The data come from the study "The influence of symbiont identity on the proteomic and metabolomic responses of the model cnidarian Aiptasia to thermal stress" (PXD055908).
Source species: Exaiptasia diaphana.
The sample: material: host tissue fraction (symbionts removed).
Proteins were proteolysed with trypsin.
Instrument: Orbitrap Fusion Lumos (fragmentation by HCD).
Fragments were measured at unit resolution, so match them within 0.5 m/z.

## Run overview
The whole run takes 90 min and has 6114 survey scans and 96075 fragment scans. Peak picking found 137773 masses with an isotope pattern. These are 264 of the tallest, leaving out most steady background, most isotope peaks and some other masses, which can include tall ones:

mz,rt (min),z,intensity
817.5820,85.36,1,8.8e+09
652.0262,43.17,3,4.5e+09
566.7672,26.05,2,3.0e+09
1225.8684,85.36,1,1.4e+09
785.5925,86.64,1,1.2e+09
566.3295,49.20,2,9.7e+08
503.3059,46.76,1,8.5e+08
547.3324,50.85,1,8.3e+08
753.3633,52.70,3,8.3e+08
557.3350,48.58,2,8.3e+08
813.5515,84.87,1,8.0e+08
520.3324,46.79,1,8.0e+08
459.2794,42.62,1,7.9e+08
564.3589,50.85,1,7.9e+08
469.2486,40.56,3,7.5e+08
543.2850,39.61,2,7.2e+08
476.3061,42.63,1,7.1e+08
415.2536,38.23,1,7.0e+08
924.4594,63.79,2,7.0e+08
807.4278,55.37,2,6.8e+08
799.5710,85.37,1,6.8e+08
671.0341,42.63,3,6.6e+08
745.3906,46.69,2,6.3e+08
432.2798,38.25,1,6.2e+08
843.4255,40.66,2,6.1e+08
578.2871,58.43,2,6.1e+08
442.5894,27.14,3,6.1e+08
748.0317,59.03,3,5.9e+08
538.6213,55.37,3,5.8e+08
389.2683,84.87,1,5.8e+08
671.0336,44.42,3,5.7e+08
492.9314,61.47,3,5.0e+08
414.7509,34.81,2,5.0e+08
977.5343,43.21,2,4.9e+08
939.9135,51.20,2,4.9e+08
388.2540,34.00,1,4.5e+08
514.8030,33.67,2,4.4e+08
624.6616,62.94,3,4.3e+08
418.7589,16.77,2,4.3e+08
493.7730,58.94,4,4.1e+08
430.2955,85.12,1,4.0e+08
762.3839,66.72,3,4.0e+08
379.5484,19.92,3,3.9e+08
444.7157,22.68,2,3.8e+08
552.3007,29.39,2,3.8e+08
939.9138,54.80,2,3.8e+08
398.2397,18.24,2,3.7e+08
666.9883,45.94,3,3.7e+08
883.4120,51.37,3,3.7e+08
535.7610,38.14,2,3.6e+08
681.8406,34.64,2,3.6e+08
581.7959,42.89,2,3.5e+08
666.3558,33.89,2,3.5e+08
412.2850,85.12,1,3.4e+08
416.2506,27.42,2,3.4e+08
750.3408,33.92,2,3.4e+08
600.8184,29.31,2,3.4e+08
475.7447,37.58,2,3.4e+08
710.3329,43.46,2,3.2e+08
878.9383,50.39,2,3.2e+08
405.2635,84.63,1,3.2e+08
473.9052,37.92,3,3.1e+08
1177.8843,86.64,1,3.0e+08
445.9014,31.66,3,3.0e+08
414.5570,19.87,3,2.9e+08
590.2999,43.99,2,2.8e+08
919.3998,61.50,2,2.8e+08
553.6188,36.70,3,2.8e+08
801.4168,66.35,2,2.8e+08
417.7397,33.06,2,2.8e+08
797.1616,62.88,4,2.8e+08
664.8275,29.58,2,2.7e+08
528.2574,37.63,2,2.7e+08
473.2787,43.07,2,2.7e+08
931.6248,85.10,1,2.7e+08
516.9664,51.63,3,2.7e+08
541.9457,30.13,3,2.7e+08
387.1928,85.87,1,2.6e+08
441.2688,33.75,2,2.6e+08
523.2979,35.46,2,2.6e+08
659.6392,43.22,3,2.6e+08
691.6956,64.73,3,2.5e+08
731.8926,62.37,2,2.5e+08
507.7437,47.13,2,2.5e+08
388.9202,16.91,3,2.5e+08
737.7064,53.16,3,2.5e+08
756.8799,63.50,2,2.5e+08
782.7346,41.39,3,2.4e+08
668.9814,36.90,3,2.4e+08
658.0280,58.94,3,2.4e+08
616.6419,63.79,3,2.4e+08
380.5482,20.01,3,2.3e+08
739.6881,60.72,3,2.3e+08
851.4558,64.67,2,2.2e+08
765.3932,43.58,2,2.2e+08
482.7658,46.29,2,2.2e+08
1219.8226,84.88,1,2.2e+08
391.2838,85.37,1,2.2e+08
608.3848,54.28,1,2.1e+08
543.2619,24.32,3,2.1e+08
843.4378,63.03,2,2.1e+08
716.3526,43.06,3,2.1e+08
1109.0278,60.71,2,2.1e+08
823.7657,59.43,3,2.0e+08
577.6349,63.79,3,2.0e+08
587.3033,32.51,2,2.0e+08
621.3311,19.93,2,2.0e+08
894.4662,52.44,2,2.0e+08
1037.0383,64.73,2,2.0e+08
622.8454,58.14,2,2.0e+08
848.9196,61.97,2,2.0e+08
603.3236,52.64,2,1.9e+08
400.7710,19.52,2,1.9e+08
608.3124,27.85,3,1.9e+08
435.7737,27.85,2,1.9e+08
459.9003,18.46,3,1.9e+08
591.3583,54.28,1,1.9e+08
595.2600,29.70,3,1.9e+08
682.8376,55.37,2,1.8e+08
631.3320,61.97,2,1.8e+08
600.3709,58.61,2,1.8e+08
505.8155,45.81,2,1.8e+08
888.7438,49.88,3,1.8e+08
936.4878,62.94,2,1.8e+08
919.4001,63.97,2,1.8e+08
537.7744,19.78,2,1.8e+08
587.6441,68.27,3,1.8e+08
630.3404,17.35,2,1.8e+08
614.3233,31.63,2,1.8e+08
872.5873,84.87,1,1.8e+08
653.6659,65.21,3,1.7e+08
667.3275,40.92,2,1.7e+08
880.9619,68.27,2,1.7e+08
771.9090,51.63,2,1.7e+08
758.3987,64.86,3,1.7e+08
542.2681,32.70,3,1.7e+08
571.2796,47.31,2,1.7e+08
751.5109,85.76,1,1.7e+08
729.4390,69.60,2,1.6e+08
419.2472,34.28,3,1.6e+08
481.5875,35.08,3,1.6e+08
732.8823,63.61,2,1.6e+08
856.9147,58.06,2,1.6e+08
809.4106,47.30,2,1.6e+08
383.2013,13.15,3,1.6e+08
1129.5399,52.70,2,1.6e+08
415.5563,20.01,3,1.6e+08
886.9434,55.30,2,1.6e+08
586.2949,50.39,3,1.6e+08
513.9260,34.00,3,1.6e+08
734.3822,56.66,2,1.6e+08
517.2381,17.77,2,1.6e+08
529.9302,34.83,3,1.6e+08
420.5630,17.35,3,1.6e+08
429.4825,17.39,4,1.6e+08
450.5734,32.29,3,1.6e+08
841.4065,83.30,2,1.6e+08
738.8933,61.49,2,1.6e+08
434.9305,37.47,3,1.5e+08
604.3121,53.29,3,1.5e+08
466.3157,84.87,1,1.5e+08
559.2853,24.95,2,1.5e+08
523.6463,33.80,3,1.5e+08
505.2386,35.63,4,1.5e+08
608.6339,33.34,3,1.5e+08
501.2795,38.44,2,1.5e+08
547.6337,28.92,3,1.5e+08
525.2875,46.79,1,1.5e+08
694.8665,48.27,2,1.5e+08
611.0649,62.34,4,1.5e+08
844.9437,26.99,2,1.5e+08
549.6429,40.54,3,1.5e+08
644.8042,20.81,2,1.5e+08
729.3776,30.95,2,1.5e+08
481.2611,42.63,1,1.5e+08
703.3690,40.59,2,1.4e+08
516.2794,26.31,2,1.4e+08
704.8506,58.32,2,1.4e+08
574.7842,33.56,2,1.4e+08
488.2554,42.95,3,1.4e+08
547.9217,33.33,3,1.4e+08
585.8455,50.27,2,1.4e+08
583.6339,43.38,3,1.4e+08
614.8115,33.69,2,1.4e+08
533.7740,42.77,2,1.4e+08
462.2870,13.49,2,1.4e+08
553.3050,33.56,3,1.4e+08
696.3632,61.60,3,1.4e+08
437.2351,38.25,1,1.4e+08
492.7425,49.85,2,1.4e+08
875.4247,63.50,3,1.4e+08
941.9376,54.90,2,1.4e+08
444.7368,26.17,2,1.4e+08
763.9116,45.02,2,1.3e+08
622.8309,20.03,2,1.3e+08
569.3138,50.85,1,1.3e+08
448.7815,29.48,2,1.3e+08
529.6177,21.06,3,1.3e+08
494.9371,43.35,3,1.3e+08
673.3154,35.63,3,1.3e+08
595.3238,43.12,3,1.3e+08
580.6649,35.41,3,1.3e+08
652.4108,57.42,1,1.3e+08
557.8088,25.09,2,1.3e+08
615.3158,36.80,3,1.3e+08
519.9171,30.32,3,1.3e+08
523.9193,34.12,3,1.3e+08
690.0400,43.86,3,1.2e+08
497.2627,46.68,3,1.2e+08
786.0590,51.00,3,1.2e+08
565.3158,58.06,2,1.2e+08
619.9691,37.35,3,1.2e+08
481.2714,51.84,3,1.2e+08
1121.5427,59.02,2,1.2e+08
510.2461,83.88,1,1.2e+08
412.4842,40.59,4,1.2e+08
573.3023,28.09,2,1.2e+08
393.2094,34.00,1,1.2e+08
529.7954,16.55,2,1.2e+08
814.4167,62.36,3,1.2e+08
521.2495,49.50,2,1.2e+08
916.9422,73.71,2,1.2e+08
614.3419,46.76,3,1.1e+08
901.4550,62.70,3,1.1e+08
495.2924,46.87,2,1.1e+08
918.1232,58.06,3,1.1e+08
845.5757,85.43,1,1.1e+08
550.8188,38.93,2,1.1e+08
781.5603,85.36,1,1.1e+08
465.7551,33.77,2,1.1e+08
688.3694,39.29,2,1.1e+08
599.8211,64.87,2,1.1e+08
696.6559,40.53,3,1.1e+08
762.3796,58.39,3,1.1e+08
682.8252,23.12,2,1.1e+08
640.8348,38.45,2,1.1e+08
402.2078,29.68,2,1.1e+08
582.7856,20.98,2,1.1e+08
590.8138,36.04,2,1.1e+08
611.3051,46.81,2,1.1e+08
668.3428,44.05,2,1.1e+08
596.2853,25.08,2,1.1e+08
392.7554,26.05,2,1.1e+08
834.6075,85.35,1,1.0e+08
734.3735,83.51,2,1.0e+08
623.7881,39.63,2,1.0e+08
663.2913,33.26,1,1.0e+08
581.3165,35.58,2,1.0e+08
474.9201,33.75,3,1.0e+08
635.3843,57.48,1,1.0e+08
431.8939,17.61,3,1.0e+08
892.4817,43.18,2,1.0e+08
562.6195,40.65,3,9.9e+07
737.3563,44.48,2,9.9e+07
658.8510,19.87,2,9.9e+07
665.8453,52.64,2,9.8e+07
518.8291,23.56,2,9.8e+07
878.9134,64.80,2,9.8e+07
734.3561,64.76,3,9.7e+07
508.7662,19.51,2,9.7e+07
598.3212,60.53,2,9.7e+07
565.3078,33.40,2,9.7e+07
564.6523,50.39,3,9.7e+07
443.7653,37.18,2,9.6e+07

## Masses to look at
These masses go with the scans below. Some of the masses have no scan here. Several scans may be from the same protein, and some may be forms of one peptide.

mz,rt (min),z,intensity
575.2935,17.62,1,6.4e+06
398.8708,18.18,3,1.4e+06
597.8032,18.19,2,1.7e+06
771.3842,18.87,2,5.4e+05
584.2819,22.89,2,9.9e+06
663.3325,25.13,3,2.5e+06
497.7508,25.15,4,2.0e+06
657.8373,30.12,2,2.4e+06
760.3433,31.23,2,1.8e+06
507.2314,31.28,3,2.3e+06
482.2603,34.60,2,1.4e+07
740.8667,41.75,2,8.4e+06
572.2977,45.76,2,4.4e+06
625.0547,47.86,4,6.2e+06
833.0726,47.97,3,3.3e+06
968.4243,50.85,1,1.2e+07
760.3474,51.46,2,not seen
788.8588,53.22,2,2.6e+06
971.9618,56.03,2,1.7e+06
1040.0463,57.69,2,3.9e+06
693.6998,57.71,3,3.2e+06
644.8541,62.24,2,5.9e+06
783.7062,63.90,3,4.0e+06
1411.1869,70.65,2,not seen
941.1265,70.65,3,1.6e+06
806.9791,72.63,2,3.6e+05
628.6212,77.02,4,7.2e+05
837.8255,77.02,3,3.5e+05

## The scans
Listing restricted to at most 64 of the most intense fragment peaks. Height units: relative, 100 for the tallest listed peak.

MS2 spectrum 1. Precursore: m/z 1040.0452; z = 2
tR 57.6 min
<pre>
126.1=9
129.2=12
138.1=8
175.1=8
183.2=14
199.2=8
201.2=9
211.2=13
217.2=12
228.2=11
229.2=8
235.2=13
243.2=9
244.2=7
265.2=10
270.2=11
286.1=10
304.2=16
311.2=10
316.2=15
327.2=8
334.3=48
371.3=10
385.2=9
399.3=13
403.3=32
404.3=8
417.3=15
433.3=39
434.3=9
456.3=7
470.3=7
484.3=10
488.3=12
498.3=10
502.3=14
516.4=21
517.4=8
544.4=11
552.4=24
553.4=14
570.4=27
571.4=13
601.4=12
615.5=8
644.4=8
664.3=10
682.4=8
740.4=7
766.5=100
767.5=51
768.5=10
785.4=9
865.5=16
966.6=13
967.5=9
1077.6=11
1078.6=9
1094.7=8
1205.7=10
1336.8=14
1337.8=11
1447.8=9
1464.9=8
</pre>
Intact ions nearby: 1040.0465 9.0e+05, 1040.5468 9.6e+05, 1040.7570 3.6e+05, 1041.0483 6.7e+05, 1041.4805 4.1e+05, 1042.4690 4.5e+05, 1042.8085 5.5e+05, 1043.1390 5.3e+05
Potential peptides: {"ISSEVVQNQQTVPVHPLGF": "secure"}
From: Very long-chain specific acyl-CoA dehydrogenase, mitochondrial (A0A913Y3D3)
Fragment ions: b2-H2O = 183.2, b2 = 201.2, b3-H2O = 270.2, b4-H2O = 399.3, b4 = 417.3, y4 = 433.3, y4 13C = 434.3, a5 = 488.3, b5-H2O = 498.3, b5 = 516.4, b5 13C = 517.4, y5-H2O = 552.4, y5 = 570.4, y5 13C = 571.4, b6 = 615.5, y7 = 766.5, y7 13C = 767.5, y8 = 865.5, y9 = 966.6, y10-NH3 = 1077.6, y10-NH3 13C = 1078.6, y10 = 1094.7, y11-NH3 = 1205.7, y12 = 1336.8, y12 13C = 1337.8, y13-NH3 = 1447.8, y13 = 1464.9

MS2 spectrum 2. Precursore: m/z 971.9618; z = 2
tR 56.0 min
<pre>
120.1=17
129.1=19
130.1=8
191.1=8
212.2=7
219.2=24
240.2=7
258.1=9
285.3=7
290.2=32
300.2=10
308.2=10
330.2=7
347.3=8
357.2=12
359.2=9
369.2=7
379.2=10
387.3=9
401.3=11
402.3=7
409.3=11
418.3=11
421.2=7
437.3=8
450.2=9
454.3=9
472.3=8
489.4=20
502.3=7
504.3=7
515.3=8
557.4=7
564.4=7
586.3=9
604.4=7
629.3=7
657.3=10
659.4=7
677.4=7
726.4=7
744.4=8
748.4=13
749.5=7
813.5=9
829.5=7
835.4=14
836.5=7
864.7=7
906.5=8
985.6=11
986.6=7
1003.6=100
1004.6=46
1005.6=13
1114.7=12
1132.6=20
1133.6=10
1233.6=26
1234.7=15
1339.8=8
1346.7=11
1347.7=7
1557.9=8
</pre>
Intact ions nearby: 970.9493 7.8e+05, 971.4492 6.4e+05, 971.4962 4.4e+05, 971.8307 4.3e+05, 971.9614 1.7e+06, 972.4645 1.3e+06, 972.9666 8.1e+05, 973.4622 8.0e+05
Potential peptides: {"FAAFC(cam)LTEPASGSDAASIK": "secure"}
From: Very long-chain specific acyl-CoA dehydrogenase, mitochondrial (A0A913Y3D3)
Fragment ions: y1-H2O = 129.1, a2 = 191.1, b2 = 219.2, b3 = 290.2, y3-NH3 = 330.2, y3 = 347.3, y4-NH3 = 401.3, a4 = 409.3, y4 = 418.3, b4 = 437.3, y5-NH3 = 472.3, y5 = 489.4, y11++ = 502.3, y6-H2O = 586.3, y6 = 604.4, y8 = 748.4, y8 13C = 749.5, y9 = 835.4, y9 13C = 836.5, y10 = 906.5, y11-H2O = 985.6, y11 = 1003.6, y11 13C = 1004.6, y12-H2O = 1114.7, y12 = 1132.6, y12 13C = 1133.6, y13 = 1233.6, y13 13C = 1234.7, b13 = 1339.8, y14 = 1346.7, y14 13C = 1347.7

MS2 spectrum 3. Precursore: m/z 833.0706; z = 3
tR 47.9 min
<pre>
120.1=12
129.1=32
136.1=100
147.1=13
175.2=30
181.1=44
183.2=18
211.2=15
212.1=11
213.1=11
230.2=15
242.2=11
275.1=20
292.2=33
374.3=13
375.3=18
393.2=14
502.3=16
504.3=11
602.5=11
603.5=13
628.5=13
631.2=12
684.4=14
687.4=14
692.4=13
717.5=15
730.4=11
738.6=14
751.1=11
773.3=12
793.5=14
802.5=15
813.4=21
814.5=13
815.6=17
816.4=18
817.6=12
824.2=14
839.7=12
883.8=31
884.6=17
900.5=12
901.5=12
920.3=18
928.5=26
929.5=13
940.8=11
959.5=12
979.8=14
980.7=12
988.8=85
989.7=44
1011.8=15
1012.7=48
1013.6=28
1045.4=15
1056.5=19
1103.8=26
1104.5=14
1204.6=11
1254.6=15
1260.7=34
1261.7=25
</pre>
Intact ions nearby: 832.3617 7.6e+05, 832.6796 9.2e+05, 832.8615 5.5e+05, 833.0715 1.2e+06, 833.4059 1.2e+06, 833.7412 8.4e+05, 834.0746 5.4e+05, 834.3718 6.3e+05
Potential peptides: {"YQTEPLYQTLGFKDEGSHLDR": "secure"}
From: Aminopeptidase (A0A913X853)
Fragment ions: immonium F = 120.1, immonium Y = 136.1, y1 = 175.2, b2 = 292.2, b3-H2O = 375.3, b3 = 393.2, b4-H2O = 504.3, y10++ = 602.5, y11++ = 631.2, y6 = 684.4, y12++ = 687.4, y7 = 813.4, y7 13C = 814.5, y15++ = 883.8, y8 = 928.5, y8 13C = 929.5, b17++ or y17-H2O++ = 979.8, y17++ = 988.8, y9 = 1056.5, y19++ = 1103.8, b19++ = 1104.5, y11 = 1260.7, y11 13C = 1261.7

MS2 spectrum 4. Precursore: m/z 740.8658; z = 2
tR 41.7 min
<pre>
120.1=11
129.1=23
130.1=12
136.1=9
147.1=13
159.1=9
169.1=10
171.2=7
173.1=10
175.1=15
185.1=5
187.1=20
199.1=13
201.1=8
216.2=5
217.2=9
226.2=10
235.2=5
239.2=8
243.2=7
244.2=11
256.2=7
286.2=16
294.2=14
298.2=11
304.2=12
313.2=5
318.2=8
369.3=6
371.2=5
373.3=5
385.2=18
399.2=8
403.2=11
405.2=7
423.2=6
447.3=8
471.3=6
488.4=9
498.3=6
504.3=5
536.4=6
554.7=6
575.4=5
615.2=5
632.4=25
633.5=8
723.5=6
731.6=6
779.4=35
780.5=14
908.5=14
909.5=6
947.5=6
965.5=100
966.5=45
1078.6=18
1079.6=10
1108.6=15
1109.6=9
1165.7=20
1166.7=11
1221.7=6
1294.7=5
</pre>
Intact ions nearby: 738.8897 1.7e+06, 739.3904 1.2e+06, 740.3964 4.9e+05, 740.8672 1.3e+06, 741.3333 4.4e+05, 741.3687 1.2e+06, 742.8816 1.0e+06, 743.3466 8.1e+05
Potential peptides: {"VSESIGEFGATVER": "secure"}
From: Very long-chain specific acyl-CoA dehydrogenase, mitochondrial (A0A913Y3D3)
Fragment ions: immonium F = 120.1, a2 = 159.1, b2-H2O = 169.1, y1 = 175.1, b2 = 187.1, y2-H2O = 286.2, b3-H2O = 298.2, y2 = 304.2, b4-H2O or y3-H2O = 385.2, b4 or y3 = 403.2, a5 = 488.4, b5-H2O = 498.3, y4 = 504.3, y5 = 575.4, y6 = 632.4, y6 13C = 633.5, y7 = 779.4, y7 13C = 780.5, y8 = 908.5, y8 13C = 909.5, y9-H2O = 947.5, y9 = 965.5, y9 13C = 966.5, y10 or b11 = 1078.6, y11 = 1165.7, y11 13C = 1166.7, y12 = 1294.7

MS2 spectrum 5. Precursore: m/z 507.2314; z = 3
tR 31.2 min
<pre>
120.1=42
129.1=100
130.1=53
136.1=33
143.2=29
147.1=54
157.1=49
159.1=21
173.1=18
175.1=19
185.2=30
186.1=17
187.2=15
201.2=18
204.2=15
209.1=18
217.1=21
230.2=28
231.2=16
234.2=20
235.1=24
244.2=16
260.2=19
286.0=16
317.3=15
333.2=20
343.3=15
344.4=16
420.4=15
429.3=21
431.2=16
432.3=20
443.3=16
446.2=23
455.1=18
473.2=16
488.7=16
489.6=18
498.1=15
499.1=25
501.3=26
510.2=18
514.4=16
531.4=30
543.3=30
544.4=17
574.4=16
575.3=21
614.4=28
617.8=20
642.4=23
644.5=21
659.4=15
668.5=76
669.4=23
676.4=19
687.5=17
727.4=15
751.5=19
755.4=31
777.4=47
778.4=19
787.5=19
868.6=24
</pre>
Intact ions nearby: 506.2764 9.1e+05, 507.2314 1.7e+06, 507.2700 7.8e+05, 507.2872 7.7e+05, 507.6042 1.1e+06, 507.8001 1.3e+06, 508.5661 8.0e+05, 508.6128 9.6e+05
Potential peptides: {"HAYGNAETDDLWK": "secure"}
From: Aminopeptidase (A0A913X853)
Fragment ions: y1-H2O = 129.1, immonium Y = 136.1, y1 = 147.1, immonium W = 159.1, b2 = 209.1, y2 = 333.2, b4 or y3-NH3 = 429.3, y3 = 446.2, y8++ = 489.6, precursor-H2O+++ = 501.3, b5 = 543.3, b6 = 614.4, y5 = 676.4, b12++ = 687.5, y6 = 777.4, y6 13C = 778.4

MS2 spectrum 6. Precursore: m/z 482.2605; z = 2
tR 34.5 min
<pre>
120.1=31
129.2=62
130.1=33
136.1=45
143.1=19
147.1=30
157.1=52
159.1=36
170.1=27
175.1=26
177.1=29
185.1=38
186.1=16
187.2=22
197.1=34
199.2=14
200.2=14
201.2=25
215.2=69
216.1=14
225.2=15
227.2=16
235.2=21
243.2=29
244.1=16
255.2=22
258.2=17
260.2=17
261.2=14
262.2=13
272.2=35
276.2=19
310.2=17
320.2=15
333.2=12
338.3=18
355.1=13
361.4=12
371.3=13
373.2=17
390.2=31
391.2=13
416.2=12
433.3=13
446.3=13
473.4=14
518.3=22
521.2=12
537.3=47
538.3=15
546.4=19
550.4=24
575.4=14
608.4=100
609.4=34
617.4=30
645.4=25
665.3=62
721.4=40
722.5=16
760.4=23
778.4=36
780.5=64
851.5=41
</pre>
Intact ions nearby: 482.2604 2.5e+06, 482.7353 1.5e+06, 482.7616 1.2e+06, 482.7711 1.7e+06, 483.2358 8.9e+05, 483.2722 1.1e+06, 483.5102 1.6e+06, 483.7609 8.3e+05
Potential peptides: {"ELIAFNEK": "probable"}
From: Aminopeptidase (A0A913X853)
Fragment ions: immonium F = 120.1, y1-H2O = 129.2, y1 = 147.1, a2 = 215.2, b2-H2O = 225.2, b2 = 243.2, y2-H2O = 258.2, y2 = 276.2, b3-H2O = 338.3, y6++ = 361.4, y3-NH3 = 373.2, y3 = 390.2, precursor-H2O++ = 473.4, y4 = 537.3, y4 13C = 538.3, a5 = 546.4, y5 = 608.4, y5 13C = 609.4, y6 = 721.4, y6 13C = 722.5

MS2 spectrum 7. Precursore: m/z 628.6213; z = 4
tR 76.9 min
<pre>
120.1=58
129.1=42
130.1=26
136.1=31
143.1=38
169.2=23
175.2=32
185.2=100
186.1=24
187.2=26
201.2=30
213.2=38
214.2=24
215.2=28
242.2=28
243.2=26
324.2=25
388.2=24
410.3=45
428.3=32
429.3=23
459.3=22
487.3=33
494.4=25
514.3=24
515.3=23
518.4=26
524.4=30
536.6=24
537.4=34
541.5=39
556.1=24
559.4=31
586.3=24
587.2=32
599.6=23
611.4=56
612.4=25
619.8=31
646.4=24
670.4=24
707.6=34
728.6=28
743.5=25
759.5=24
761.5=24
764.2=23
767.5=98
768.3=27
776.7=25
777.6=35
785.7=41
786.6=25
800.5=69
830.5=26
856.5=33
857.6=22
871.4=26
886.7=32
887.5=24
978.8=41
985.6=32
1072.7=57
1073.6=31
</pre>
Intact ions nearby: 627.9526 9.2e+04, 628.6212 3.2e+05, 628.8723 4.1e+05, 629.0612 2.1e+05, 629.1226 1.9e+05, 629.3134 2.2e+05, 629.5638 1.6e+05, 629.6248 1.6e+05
Potential peptides: {"IVDDISKLTILEVSELNQLLKK": "secure"}
From: Large ribosomal subunit protein bL12m (A0A913Y173)
Fragment ions: y1-H2O = 129.1, a2 = 185.2, b2 = 213.2, y3 = 388.2, y10++ = 586.3, y5-H2O = 611.4, y12++ = 707.6, y6 = 743.5, y13++ or b14++ = 764.2, y20+++ = 767.5, y21+++ = 800.5, y7 = 856.5, y7 13C = 857.6, y15++ = 871.4, y17++ = 978.8, y8 = 985.6, y9 = 1072.7, y9 13C = 1073.6

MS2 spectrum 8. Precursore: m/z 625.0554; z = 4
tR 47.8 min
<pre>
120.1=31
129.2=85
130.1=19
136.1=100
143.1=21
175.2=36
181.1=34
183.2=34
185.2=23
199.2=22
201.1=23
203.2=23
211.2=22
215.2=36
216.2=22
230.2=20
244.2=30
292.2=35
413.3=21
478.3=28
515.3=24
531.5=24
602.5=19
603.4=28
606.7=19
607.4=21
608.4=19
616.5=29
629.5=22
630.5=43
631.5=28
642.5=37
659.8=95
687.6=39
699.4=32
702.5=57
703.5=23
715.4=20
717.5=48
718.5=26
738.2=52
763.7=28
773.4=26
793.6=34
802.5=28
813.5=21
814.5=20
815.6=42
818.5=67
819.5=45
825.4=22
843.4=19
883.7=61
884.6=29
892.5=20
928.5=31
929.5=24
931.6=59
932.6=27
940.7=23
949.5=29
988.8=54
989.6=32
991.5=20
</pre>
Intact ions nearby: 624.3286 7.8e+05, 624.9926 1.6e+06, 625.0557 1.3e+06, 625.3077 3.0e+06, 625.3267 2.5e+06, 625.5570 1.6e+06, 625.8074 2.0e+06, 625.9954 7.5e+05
The same neutral mass as scan 3, at another charge and at about the same time. The peaks in common include scan 3's b2, y1, y7, y8, y10++, y12++, y15++ and y17++.
Potential peptides: {"YQTEPLYQTLGFKDEGSHLDR": "secure"}
From: Aminopeptidase (A0A913X853)
Fragment ions: immonium F = 120.1, immonium Y = 136.1, y1 = 175.2, b2 = 292.2, y10++ = 602.5, y12++ = 687.6, b18+++ = 699.4, y18+++ = 702.5, b6-NH3 = 715.4, y13++ = 738.2, y7 = 813.5, b14++ = 843.4, y15++ = 883.7, y8 = 928.5, y17++ = 988.8

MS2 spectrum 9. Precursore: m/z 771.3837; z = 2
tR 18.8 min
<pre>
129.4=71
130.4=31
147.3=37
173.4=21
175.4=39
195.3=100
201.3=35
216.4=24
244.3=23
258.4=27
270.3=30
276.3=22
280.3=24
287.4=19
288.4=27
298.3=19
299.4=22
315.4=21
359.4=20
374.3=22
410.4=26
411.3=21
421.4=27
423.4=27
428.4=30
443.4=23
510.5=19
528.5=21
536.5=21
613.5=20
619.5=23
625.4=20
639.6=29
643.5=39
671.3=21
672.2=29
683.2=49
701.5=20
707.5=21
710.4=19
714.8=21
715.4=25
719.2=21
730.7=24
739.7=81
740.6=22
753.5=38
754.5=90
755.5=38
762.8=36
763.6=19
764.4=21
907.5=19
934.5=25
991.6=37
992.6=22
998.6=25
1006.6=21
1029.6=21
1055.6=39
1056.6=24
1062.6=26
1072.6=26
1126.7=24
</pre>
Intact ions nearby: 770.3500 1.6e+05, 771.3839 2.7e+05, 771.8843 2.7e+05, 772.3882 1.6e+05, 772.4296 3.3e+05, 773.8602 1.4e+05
Potential peptides: {"ISSQAGPHEVLM(ox)EK": "secure"}
From: Aminopeptidase (A0A913X853)
Fragment ions: y1-H2O = 129.4, y1 = 147.3, a2 = 173.4, b2 = 201.3, y2-H2O = 258.4, b3-H2O = 270.3, y2 = 276.3, b3 = 288.4, y3 = 423.4, y9++ = 528.5, y4 = 536.5, precursor-H2O++ = 762.8, y6 = 764.4, b9 = 907.5, y8 = 998.6, b10 = 1006.6, y9 = 1055.6, y9 13C = 1056.6, y10 = 1126.7

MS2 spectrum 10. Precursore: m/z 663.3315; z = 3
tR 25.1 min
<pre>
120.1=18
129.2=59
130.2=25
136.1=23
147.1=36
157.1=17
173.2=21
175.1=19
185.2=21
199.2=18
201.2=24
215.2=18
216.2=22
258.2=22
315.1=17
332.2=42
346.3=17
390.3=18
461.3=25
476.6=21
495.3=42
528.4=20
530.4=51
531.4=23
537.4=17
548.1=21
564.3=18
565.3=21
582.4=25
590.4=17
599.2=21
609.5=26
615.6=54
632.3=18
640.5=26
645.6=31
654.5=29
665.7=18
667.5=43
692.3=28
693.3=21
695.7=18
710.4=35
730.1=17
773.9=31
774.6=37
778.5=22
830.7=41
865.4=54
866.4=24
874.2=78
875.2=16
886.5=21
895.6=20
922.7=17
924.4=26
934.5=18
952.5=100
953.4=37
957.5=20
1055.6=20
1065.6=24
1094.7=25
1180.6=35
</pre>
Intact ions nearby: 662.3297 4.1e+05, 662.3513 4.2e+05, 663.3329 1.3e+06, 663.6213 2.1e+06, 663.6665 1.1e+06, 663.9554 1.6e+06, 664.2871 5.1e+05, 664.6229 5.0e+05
Potential peptides: {"SGPSLSEHVHADLQPSAQK": "secure"}
From: Very long-chain specific acyl-CoA dehydrogenase, mitochondrial (A0A913Y3D3)
Fragment ions: y1-H2O = 129.2, y1 = 147.1, y2-NH3 = 258.2, y3 = 346.3, y5 = 530.4, y5 13C = 531.4, y10++ = 548.1, b12++ = 609.5, y17+++ = 615.6, y12++ or b13++ = 665.7, b14++ = 730.1, y14++ = 773.9, b15++ = 778.5, y15++ = 830.7, y16++ = 874.2, y8 = 886.5, y17++ = 922.7, y9 = 957.5, y10 = 1094.7

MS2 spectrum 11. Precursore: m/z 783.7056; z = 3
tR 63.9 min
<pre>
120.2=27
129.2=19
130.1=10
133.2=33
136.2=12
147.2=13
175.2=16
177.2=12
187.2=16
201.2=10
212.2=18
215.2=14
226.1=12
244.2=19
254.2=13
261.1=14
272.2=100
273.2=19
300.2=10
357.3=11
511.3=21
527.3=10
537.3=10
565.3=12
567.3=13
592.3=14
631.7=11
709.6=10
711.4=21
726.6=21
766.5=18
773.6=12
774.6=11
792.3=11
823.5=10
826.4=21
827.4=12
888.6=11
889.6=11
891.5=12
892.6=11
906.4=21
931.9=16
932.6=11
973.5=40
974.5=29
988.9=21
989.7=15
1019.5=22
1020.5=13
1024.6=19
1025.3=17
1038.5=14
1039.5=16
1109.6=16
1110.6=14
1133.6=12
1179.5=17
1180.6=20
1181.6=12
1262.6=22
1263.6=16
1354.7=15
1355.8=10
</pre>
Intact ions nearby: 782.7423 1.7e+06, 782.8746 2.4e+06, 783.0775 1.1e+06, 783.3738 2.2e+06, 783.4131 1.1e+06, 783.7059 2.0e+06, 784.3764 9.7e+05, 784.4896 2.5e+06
Potential peptides: {"VDVNHPDEINEIFDSISYNK isolated at M+1": "secure"}
From: Aminopeptidase (A0A913X853)
Fragment ions: immonium F = 120.2, y1-H2O = 129.2, immonium Y = 136.2, y1 = 147.2, a2 = 187.2, b2 = 215.2, y2-NH3 = 244.2, y2 = 261.1, y4 = 511.3, a5 = 537.3, b5 = 565.3, b10++ = 567.3, b11++ = 631.7, y6 = 711.4, y7 = 826.4, y7 13C = 827.4, b8 = 906.4, y8 = 973.5, y8 13C = 974.5, b9 = 1019.5, b9 13C = 1020.5, b10 = 1133.6, b11 = 1262.6, b11 13C = 1263.6

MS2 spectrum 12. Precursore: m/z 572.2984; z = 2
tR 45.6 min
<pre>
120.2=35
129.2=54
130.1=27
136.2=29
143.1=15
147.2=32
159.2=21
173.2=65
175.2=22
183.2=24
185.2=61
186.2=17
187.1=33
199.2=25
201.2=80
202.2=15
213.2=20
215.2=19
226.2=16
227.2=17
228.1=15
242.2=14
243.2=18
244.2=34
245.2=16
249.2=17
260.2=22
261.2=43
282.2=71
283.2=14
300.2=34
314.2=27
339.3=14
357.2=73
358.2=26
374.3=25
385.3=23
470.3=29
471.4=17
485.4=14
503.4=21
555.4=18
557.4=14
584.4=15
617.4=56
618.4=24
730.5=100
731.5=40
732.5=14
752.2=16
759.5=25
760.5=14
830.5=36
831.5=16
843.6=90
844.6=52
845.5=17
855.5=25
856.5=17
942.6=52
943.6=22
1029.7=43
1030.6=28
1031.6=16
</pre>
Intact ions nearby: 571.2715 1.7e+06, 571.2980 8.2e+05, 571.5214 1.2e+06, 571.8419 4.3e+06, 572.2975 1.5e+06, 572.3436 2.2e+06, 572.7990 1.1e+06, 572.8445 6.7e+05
Potential peptides: {"(ac)-AAEASDSLPLK": "secure"}
From: Aminopeptidase (A0A913X853)
Fragment ions: y1-H2O = 129.2, y1 = 147.2, b2 = 185.2, y2-H2O = 242.2, y2 = 260.2, b3 = 314.2, y3-H2O = 339.3, y3 = 357.2, b4 = 385.3, y4 = 470.3, y5 = 557.4, y7 = 759.5, y7 13C = 760.5, y8 = 830.5, y8 13C = 831.5, y10 = 1030.6, y10 13C = 1031.6

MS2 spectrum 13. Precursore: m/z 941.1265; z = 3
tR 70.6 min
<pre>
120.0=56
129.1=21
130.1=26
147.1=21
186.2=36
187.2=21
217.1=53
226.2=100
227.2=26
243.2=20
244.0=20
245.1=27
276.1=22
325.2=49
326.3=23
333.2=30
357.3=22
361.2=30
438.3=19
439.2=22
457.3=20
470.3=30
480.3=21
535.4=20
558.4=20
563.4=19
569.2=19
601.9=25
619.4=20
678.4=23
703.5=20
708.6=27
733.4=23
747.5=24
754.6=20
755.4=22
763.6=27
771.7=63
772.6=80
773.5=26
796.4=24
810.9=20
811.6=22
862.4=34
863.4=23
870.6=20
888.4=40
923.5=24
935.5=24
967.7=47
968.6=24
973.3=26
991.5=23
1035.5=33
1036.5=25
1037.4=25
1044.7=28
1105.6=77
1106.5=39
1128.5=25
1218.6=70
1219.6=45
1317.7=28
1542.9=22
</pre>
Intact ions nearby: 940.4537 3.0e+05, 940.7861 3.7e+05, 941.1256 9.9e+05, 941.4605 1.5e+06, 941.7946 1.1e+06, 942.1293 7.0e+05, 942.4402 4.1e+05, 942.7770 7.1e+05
Potential peptides: {"GQFQAEQVFPFPQVLNEDQEETLK": "secure"}
From: Very long-chain specific acyl-CoA dehydrogenase, mitochondrial (A0A913Y3D3)
Fragment ions: immonium F = 120.0, y1-H2O = 129.1, y1-NH3 = 130.1, y1 = 147.1, b2 = 186.2, y2-NH3 = 243.2, b3 = 333.2, y3 = 361.2, y5 = 619.4, y6 = 747.5, y13++ = 771.7, y7 = 862.4, y7 13C = 863.4, b8 = 888.4, precursor-H2O+++ = 935.5, y16++ = 967.7, y8 = 991.5, b9 = 1035.5, b9 13C = 1036.5, y9 = 1105.6, y9 13C = 1106.5, y10 = 1218.6, y10 13C = 1219.6, y11 = 1317.7, y13 = 1542.9

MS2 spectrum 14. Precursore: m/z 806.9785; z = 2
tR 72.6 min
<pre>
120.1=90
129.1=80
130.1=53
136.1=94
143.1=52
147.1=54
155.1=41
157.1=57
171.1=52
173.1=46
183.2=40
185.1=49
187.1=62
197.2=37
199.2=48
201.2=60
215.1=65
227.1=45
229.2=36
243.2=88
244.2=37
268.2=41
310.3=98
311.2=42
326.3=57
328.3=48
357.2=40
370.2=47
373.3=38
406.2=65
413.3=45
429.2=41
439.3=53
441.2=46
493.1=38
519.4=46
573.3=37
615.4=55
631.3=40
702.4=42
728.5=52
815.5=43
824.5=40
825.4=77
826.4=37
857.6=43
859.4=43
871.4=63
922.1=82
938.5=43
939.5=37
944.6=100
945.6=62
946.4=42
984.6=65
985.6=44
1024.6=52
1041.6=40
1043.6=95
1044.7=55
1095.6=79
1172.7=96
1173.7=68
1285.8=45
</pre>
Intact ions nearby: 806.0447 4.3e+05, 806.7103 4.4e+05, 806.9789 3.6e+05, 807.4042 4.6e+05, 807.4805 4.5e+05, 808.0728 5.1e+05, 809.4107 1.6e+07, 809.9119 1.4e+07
Potential peptides: {"LTILEVSELNQLLK": "secure"}
From: Large ribosomal subunit protein bL12m (A0A913Y173)
Fragment ions: y1-H2O = 129.1, y1 = 147.1, a2 = 187.1, b2 = 215.1, b3-H2O = 310.3, b3 = 328.3, y3 = 373.3, y7++ = 429.2, b4 = 441.2, y5 = 615.4, y6 = 728.5, y7 = 857.6, y8 = 944.6, y8 13C = 945.6, y9 = 1043.6, y9 13C = 1044.7, y10 = 1172.7, y10 13C = 1173.7, y11 = 1285.8

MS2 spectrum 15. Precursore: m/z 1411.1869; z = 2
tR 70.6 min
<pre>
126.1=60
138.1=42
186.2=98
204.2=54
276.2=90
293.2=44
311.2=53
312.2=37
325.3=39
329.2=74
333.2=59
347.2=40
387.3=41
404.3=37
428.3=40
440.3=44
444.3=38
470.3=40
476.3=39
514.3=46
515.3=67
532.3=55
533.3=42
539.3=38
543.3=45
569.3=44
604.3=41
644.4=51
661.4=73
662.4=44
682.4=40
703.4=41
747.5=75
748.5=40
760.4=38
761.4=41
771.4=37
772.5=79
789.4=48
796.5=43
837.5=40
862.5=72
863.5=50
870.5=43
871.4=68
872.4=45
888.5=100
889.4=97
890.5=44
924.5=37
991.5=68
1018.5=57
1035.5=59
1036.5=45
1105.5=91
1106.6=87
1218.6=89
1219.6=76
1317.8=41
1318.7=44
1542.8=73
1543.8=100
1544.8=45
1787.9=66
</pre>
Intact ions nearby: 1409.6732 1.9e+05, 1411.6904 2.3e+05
The same neutral mass as scan 13, at another charge and at about the same time. Recurring here: scan 13's b9, y6, y7, y8, y9, y10, y11 and y13.
Potential peptides: {"GQFQAEQVFPFPQVLNEDQEETLK": "secure"}
From: Very long-chain specific acyl-CoA dehydrogenase, mitochondrial (A0A913Y3D3)
Fragment ions: b2 = 186.2, b3 = 333.2, b4-NH3 = 444.3, b5-H2O = 514.3, b5-NH3 = 515.3, b5 = 532.3, b6-NH3 = 644.4, b6 = 661.4, y6 = 747.5, y6 13C = 748.5, b7-H2O = 771.4, b7 = 789.4, y7 = 862.5, y7 13C = 863.5, b8-H2O = 870.5, b8-NH3 = 871.4, b8-NH3 13C = 872.4, b8 = 888.5, y8 = 991.5, b9-NH3 = 1018.5, b9 = 1035.5, b9 13C = 1036.5, y9 = 1105.5, y10 = 1218.6, y10 13C = 1219.6, y11 = 1317.8, y22++ = 1318.7, y13 = 1542.8

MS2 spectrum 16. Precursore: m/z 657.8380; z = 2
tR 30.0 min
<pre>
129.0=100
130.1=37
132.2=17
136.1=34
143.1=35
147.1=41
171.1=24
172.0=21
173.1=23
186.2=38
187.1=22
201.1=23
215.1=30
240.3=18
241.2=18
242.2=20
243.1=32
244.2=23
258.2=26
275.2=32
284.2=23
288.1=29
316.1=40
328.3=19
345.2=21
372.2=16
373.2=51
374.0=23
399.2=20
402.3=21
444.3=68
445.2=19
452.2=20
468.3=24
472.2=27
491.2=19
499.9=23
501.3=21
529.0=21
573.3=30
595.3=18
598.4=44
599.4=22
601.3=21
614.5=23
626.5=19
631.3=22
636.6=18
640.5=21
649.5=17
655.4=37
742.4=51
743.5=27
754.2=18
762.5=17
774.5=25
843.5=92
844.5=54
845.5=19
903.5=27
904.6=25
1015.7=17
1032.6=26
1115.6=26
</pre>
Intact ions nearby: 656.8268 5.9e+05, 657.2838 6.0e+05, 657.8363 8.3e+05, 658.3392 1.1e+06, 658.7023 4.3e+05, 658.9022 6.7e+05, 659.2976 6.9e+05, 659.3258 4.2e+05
Potential peptides: {"(pyro)-QFGGVTSGPPEKK": "secure"}
From: Very long-chain specific acyl-CoA dehydrogenase, mitochondrial (A0A913Y3D3)
Fragment ions: y1 = 147.1, b2-NH3 = 242.2, y2 = 275.2, a3 = 288.1, b3 = 316.1, y6++ = 328.3, a4 = 345.2, b4 = 373.2, a5 = 444.3, b5 = 472.2, y4 = 501.3, y11++ = 529.0, b6 = 573.3, y5 = 598.4, y5 13C = 599.4, y6 = 655.4, y7 = 742.4, y7 13C = 743.5, y8 = 843.5, y8 13C = 844.5

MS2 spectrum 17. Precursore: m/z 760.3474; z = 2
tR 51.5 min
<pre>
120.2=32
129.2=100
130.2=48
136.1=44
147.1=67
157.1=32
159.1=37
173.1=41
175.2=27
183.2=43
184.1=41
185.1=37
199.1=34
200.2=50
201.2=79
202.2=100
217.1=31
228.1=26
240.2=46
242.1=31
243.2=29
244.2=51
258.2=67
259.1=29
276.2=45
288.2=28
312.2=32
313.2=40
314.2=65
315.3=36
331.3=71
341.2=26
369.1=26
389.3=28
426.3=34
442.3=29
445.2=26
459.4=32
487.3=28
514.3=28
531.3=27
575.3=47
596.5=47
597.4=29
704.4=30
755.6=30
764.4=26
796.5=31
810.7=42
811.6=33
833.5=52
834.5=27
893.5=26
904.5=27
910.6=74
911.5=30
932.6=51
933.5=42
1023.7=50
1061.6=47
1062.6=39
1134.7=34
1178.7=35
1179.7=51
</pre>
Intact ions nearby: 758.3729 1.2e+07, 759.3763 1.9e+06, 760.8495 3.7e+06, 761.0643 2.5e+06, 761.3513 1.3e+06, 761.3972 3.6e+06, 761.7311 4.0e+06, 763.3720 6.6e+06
Potential peptides: {"SNEQEVEEWLEK": "secure"}
From: Aminopeptidase (A0A913X853)
Fragment ions: y1-H2O = 129.2, y1 = 147.1, immonium W = 159.1, b2 = 202.2, y2 = 276.2, b3-H2O = 313.2, b3-NH3 = 314.2, b3 = 331.3, y3 = 389.3, b4-NH3 = 442.3, b4 = 459.4, y8++ = 531.3, y4 = 575.3, y5 = 704.4, y6 = 833.5, y6 13C = 834.5, y7 = 932.6, y8 = 1061.6, y8 13C = 1062.6

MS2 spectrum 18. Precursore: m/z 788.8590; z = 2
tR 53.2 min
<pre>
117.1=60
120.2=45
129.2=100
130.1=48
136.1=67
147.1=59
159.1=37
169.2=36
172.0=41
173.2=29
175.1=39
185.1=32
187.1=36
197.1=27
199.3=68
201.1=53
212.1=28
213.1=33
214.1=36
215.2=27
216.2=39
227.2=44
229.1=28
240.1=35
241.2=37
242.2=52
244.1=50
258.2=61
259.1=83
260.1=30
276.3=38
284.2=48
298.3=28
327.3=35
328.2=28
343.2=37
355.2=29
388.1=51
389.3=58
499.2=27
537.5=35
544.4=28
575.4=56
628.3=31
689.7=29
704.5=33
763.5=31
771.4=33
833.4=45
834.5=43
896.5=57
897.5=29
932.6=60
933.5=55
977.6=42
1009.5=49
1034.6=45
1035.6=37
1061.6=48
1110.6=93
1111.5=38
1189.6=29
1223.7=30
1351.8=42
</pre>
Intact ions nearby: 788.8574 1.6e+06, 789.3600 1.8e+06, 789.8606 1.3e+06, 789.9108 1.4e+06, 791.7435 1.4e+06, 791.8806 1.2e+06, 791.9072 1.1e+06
Compared with scan 17, the neutral mass is about 57.02 Da heavier. Shared peaks include scan 17's y1, y2, y3, y4, y5, y6, y7 and y8. Moved by the same mass: scan 17's b2 to 259.1, b3 to 388.1.
Potential peptides: {"(cam)-SNEQEVEEWLEK": "favoured"}
From: Aminopeptidase (A0A913X853), if the peptide is right
Fragment ions: a1 = 117.1, y1 = 147.1, immonium W = 159.1, b2 = 259.1, y2 = 276.3, b3 = 388.1, y3 = 389.3, b4-NH3 = 499.2, y4 = 575.4, y5 = 704.5, y6 = 833.4, y7 = 932.6, y8 = 1061.6, y9 = 1189.6

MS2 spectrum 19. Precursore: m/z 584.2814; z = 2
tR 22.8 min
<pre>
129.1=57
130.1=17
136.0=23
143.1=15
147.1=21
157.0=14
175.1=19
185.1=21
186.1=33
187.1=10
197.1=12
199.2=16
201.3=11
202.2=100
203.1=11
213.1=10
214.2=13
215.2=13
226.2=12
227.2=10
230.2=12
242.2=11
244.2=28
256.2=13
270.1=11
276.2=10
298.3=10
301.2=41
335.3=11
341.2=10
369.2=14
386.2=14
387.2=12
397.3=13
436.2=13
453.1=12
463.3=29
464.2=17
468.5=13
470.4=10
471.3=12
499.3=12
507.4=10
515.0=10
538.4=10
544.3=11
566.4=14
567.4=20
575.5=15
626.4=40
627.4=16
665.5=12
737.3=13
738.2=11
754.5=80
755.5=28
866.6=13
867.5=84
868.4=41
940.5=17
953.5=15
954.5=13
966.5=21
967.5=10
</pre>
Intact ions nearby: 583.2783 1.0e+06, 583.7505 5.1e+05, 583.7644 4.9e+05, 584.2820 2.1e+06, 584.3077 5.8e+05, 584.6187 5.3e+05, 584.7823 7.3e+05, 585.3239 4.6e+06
Potential peptides: {"SNVLQYQC(cam)R": "secure"}
From: Aminopeptidase (A0A913X853)
Fragment ions: immonium Y = 136.0, y1 = 175.1, b2-NH3 = 185.1, b2 = 202.2, b3 = 301.2, y2 = 335.3, b4-NH3 = 397.3, y3 = 463.3, precursor-H2O++ = 575.5, y4 = 626.4, y4 13C = 627.4, y5 = 754.5, y5 13C = 755.5, y6 = 867.5, y6 13C = 868.4, y7 = 966.5, y7 13C = 967.5

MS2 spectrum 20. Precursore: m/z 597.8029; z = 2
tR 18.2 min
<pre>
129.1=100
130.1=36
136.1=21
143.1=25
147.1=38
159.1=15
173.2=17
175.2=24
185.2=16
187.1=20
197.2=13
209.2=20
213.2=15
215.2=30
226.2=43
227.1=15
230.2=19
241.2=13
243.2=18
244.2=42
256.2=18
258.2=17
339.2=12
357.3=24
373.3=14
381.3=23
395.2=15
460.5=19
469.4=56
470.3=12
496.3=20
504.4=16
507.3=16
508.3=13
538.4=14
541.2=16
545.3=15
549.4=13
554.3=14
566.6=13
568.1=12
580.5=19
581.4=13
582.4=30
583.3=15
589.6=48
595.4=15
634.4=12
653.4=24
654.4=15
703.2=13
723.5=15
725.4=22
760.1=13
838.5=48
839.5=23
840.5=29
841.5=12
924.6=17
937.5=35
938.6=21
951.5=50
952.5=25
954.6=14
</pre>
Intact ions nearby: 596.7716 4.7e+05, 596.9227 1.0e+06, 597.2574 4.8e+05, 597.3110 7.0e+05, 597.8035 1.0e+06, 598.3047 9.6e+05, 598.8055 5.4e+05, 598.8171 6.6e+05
Potential peptides: {"DKIDQVDYAK": "secure"}
From: Aminopeptidase (A0A913X853)
Fragment ions: y1-H2O = 129.1, immonium Y = 136.1, y1 = 147.1, b2-H2O = 226.2, b2 = 244.2, b3-H2O = 339.2, b3 = 357.3, y3 = 381.3, y4 = 496.3, b5-H2O = 582.4, y5 = 595.4, y6 = 723.5, y7 = 838.5, y7 13C = 839.5, y8 = 951.5, y8 13C = 952.5

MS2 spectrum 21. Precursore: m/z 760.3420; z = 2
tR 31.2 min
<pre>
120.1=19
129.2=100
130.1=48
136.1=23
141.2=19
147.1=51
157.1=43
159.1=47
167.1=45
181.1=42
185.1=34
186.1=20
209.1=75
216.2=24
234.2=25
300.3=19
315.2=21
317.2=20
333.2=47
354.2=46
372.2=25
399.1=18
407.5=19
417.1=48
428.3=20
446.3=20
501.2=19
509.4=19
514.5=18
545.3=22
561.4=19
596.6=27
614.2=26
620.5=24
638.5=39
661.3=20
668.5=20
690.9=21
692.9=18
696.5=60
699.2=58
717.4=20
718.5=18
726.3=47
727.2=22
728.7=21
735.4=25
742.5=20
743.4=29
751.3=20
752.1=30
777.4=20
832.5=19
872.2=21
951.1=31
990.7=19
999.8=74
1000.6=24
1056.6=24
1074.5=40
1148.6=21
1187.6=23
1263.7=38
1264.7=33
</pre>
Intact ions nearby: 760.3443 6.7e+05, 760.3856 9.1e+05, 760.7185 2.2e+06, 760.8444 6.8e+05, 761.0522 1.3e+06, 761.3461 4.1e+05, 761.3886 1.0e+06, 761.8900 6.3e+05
The same neutral mass as scan 5, at another charge and at about the same time. Shared peaks include that scan's b2, b6, y1, y2, y3 and y6.
Potential peptides: {"HAYGNAETDDLWK": "secure"}
From: Aminopeptidase (A0A913X853)
Fragment ions: y1-H2O = 129.2, immonium Y = 136.1, y1 = 147.1, immonium W = 159.1, a2 = 181.1, b2 = 209.1, y2-H2O = 315.2, y2 = 333.2, b3-H2O = 354.2, b3 = 372.2, y3-H2O = 428.3, y3 = 446.3, y4 = 561.4, b6 = 614.2, b7-NH3 = 726.3, b7-NH3 13C = 727.2, b7 = 743.4, precursor-H2O++ = 751.3, y6 = 777.4, b10 = 1074.5, y10 = 1148.6, b11 = 1187.6

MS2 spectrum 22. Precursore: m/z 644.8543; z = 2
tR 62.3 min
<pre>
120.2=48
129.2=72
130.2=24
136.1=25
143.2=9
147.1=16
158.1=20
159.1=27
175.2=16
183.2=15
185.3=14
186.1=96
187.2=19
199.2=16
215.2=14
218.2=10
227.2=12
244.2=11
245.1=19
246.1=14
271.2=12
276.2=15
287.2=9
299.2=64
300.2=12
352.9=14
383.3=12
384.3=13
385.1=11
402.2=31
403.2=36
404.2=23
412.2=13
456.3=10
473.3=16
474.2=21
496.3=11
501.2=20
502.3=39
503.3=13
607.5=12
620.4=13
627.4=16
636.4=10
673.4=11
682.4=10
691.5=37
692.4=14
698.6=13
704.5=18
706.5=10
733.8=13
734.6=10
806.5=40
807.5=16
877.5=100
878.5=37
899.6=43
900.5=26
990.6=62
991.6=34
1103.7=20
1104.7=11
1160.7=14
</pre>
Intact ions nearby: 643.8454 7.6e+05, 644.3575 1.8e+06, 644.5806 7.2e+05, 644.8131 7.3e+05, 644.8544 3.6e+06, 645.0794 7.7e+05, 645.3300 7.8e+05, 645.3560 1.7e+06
Potential peptides: {"(cam)-AGLIADAFNLAR": "probable"}
From: Aminopeptidase (A0A913X853)
Fragment ions: immonium F = 120.2, b1 = 129.2, a2 or y1-NH3 = 158.1, y1 = 175.2, b2 = 186.1, a3 = 271.2, b3 = 299.2, a4 = 384.3, b4 = 412.2, y4-NH3 = 456.3, y4 = 473.3, y5 = 620.4, y6 = 691.5, y6 13C = 692.4, y7 = 806.5, y7 13C = 807.5, y8 = 877.5, y8 13C = 878.5, y9 = 990.6, y9 13C = 991.6, y10 = 1103.7, y10 13C = 1104.7, y11 = 1160.7

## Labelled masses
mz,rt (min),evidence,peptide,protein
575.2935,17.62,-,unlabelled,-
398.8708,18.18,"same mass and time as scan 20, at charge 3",DKIDQVDYAK,Aminopeptidase (A0A913X853)
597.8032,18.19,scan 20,DKIDQVDYAK,Aminopeptidase (A0A913X853)
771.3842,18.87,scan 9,ISSQAGPHEVLM(ox)EK,Aminopeptidase (A0A913X853)
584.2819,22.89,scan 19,SNVLQYQC(cam)R,Aminopeptidase (A0A913X853)
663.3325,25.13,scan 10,SGPSLSEHVHADLQPSAQK,"Very long-chain specific acyl-CoA dehydrogenase, mitochondrial (A0A913Y3D3)"
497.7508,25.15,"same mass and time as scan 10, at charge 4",SGPSLSEHVHADLQPSAQK,"Very long-chain specific acyl-CoA dehydrogenase, mitochondrial (A0A913Y3D3)"
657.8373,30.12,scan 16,(pyro)-QFGGVTSGPPEKK,"Very long-chain specific acyl-CoA dehydrogenase, mitochondrial (A0A913Y3D3)"
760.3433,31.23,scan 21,HAYGNAETDDLWK,Aminopeptidase (A0A913X853)
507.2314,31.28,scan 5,HAYGNAETDDLWK,Aminopeptidase (A0A913X853)
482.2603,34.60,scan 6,ELIAFNEK,Aminopeptidase (A0A913X853)
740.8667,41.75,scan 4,VSESIGEFGATVER,"Very long-chain specific acyl-CoA dehydrogenase, mitochondrial (A0A913Y3D3)"
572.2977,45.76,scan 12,(ac)-AAEASDSLPLK,Aminopeptidase (A0A913X853)
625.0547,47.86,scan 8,YQTEPLYQTLGFKDEGSHLDR,Aminopeptidase (A0A913X853)
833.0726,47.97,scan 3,YQTEPLYQTLGFKDEGSHLDR,Aminopeptidase (A0A913X853)
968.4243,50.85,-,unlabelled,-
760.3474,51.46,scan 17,SNEQEVEEWLEK,Aminopeptidase (A0A913X853)
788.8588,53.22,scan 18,(cam)-SNEQEVEEWLEK (uncertain),"Aminopeptidase (A0A913X853), if the peptide is right"
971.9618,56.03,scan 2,FAAFC(cam)LTEPASGSDAASIK,"Very long-chain specific acyl-CoA dehydrogenase, mitochondrial (A0A913Y3D3)"
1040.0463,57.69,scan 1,ISSEVVQNQQTVPVHPLGF,"Very long-chain specific acyl-CoA dehydrogenase, mitochondrial (A0A913Y3D3)"
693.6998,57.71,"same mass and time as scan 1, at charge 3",ISSEVVQNQQTVPVHPLGF,"Very long-chain specific acyl-CoA dehydrogenase, mitochondrial (A0A913Y3D3)"
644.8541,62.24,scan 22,(cam)-AGLIADAFNLAR,Aminopeptidase (A0A913X853)
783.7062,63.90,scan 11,VDVNHPDEINEIFDSISYNK isolated at M+1,Aminopeptidase (A0A913X853)
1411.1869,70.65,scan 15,GQFQAEQVFPFPQVLNEDQEETLK,"Very long-chain specific acyl-CoA dehydrogenase, mitochondrial (A0A913Y3D3)"
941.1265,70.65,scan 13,GQFQAEQVFPFPQVLNEDQEETLK,"Very long-chain specific acyl-CoA dehydrogenase, mitochondrial (A0A913Y3D3)"
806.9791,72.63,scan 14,LTILEVSELNQLLK,Large ribosomal subunit protein bL12m (A0A913Y173)
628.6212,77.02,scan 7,IVDDISKLTILEVSELNQLLKK,Large ribosomal subunit protein bL12m (A0A913Y173)
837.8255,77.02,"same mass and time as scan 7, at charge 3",IVDDISKLTILEVSELNQLLKK,Large ribosomal subunit protein bL12m (A0A913Y173)

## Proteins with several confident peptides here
- Scans 1, 2, 4, 10, 13, 15 and 16: 6 peptides of Very long-chain specific acyl-CoA dehydrogenase, mitochondrial (A0A913Y3D3). These scans cover residues 59-82, 190-208, 266-278, 495-527 and 614-632 of its 632 residues.
- Scans 3, 5, 6, 8, 9, 11, 12, 17, 19, 20, 21 and 22: 10 peptides of Aminopeptidase (A0A913X853). These scans cover residues 2-12, 327-336, 475-494, 522-534, 612-625, 677-688, 743-763, 767-775, 931-938 and 965-976 of its 984 residues. Scan 18 may belong here too.
- Scans 7 and 14: 2 peptides of Large ribosomal subunit protein bL12m (A0A913Y173). These scans cover residues 75-96 of its 202 residues.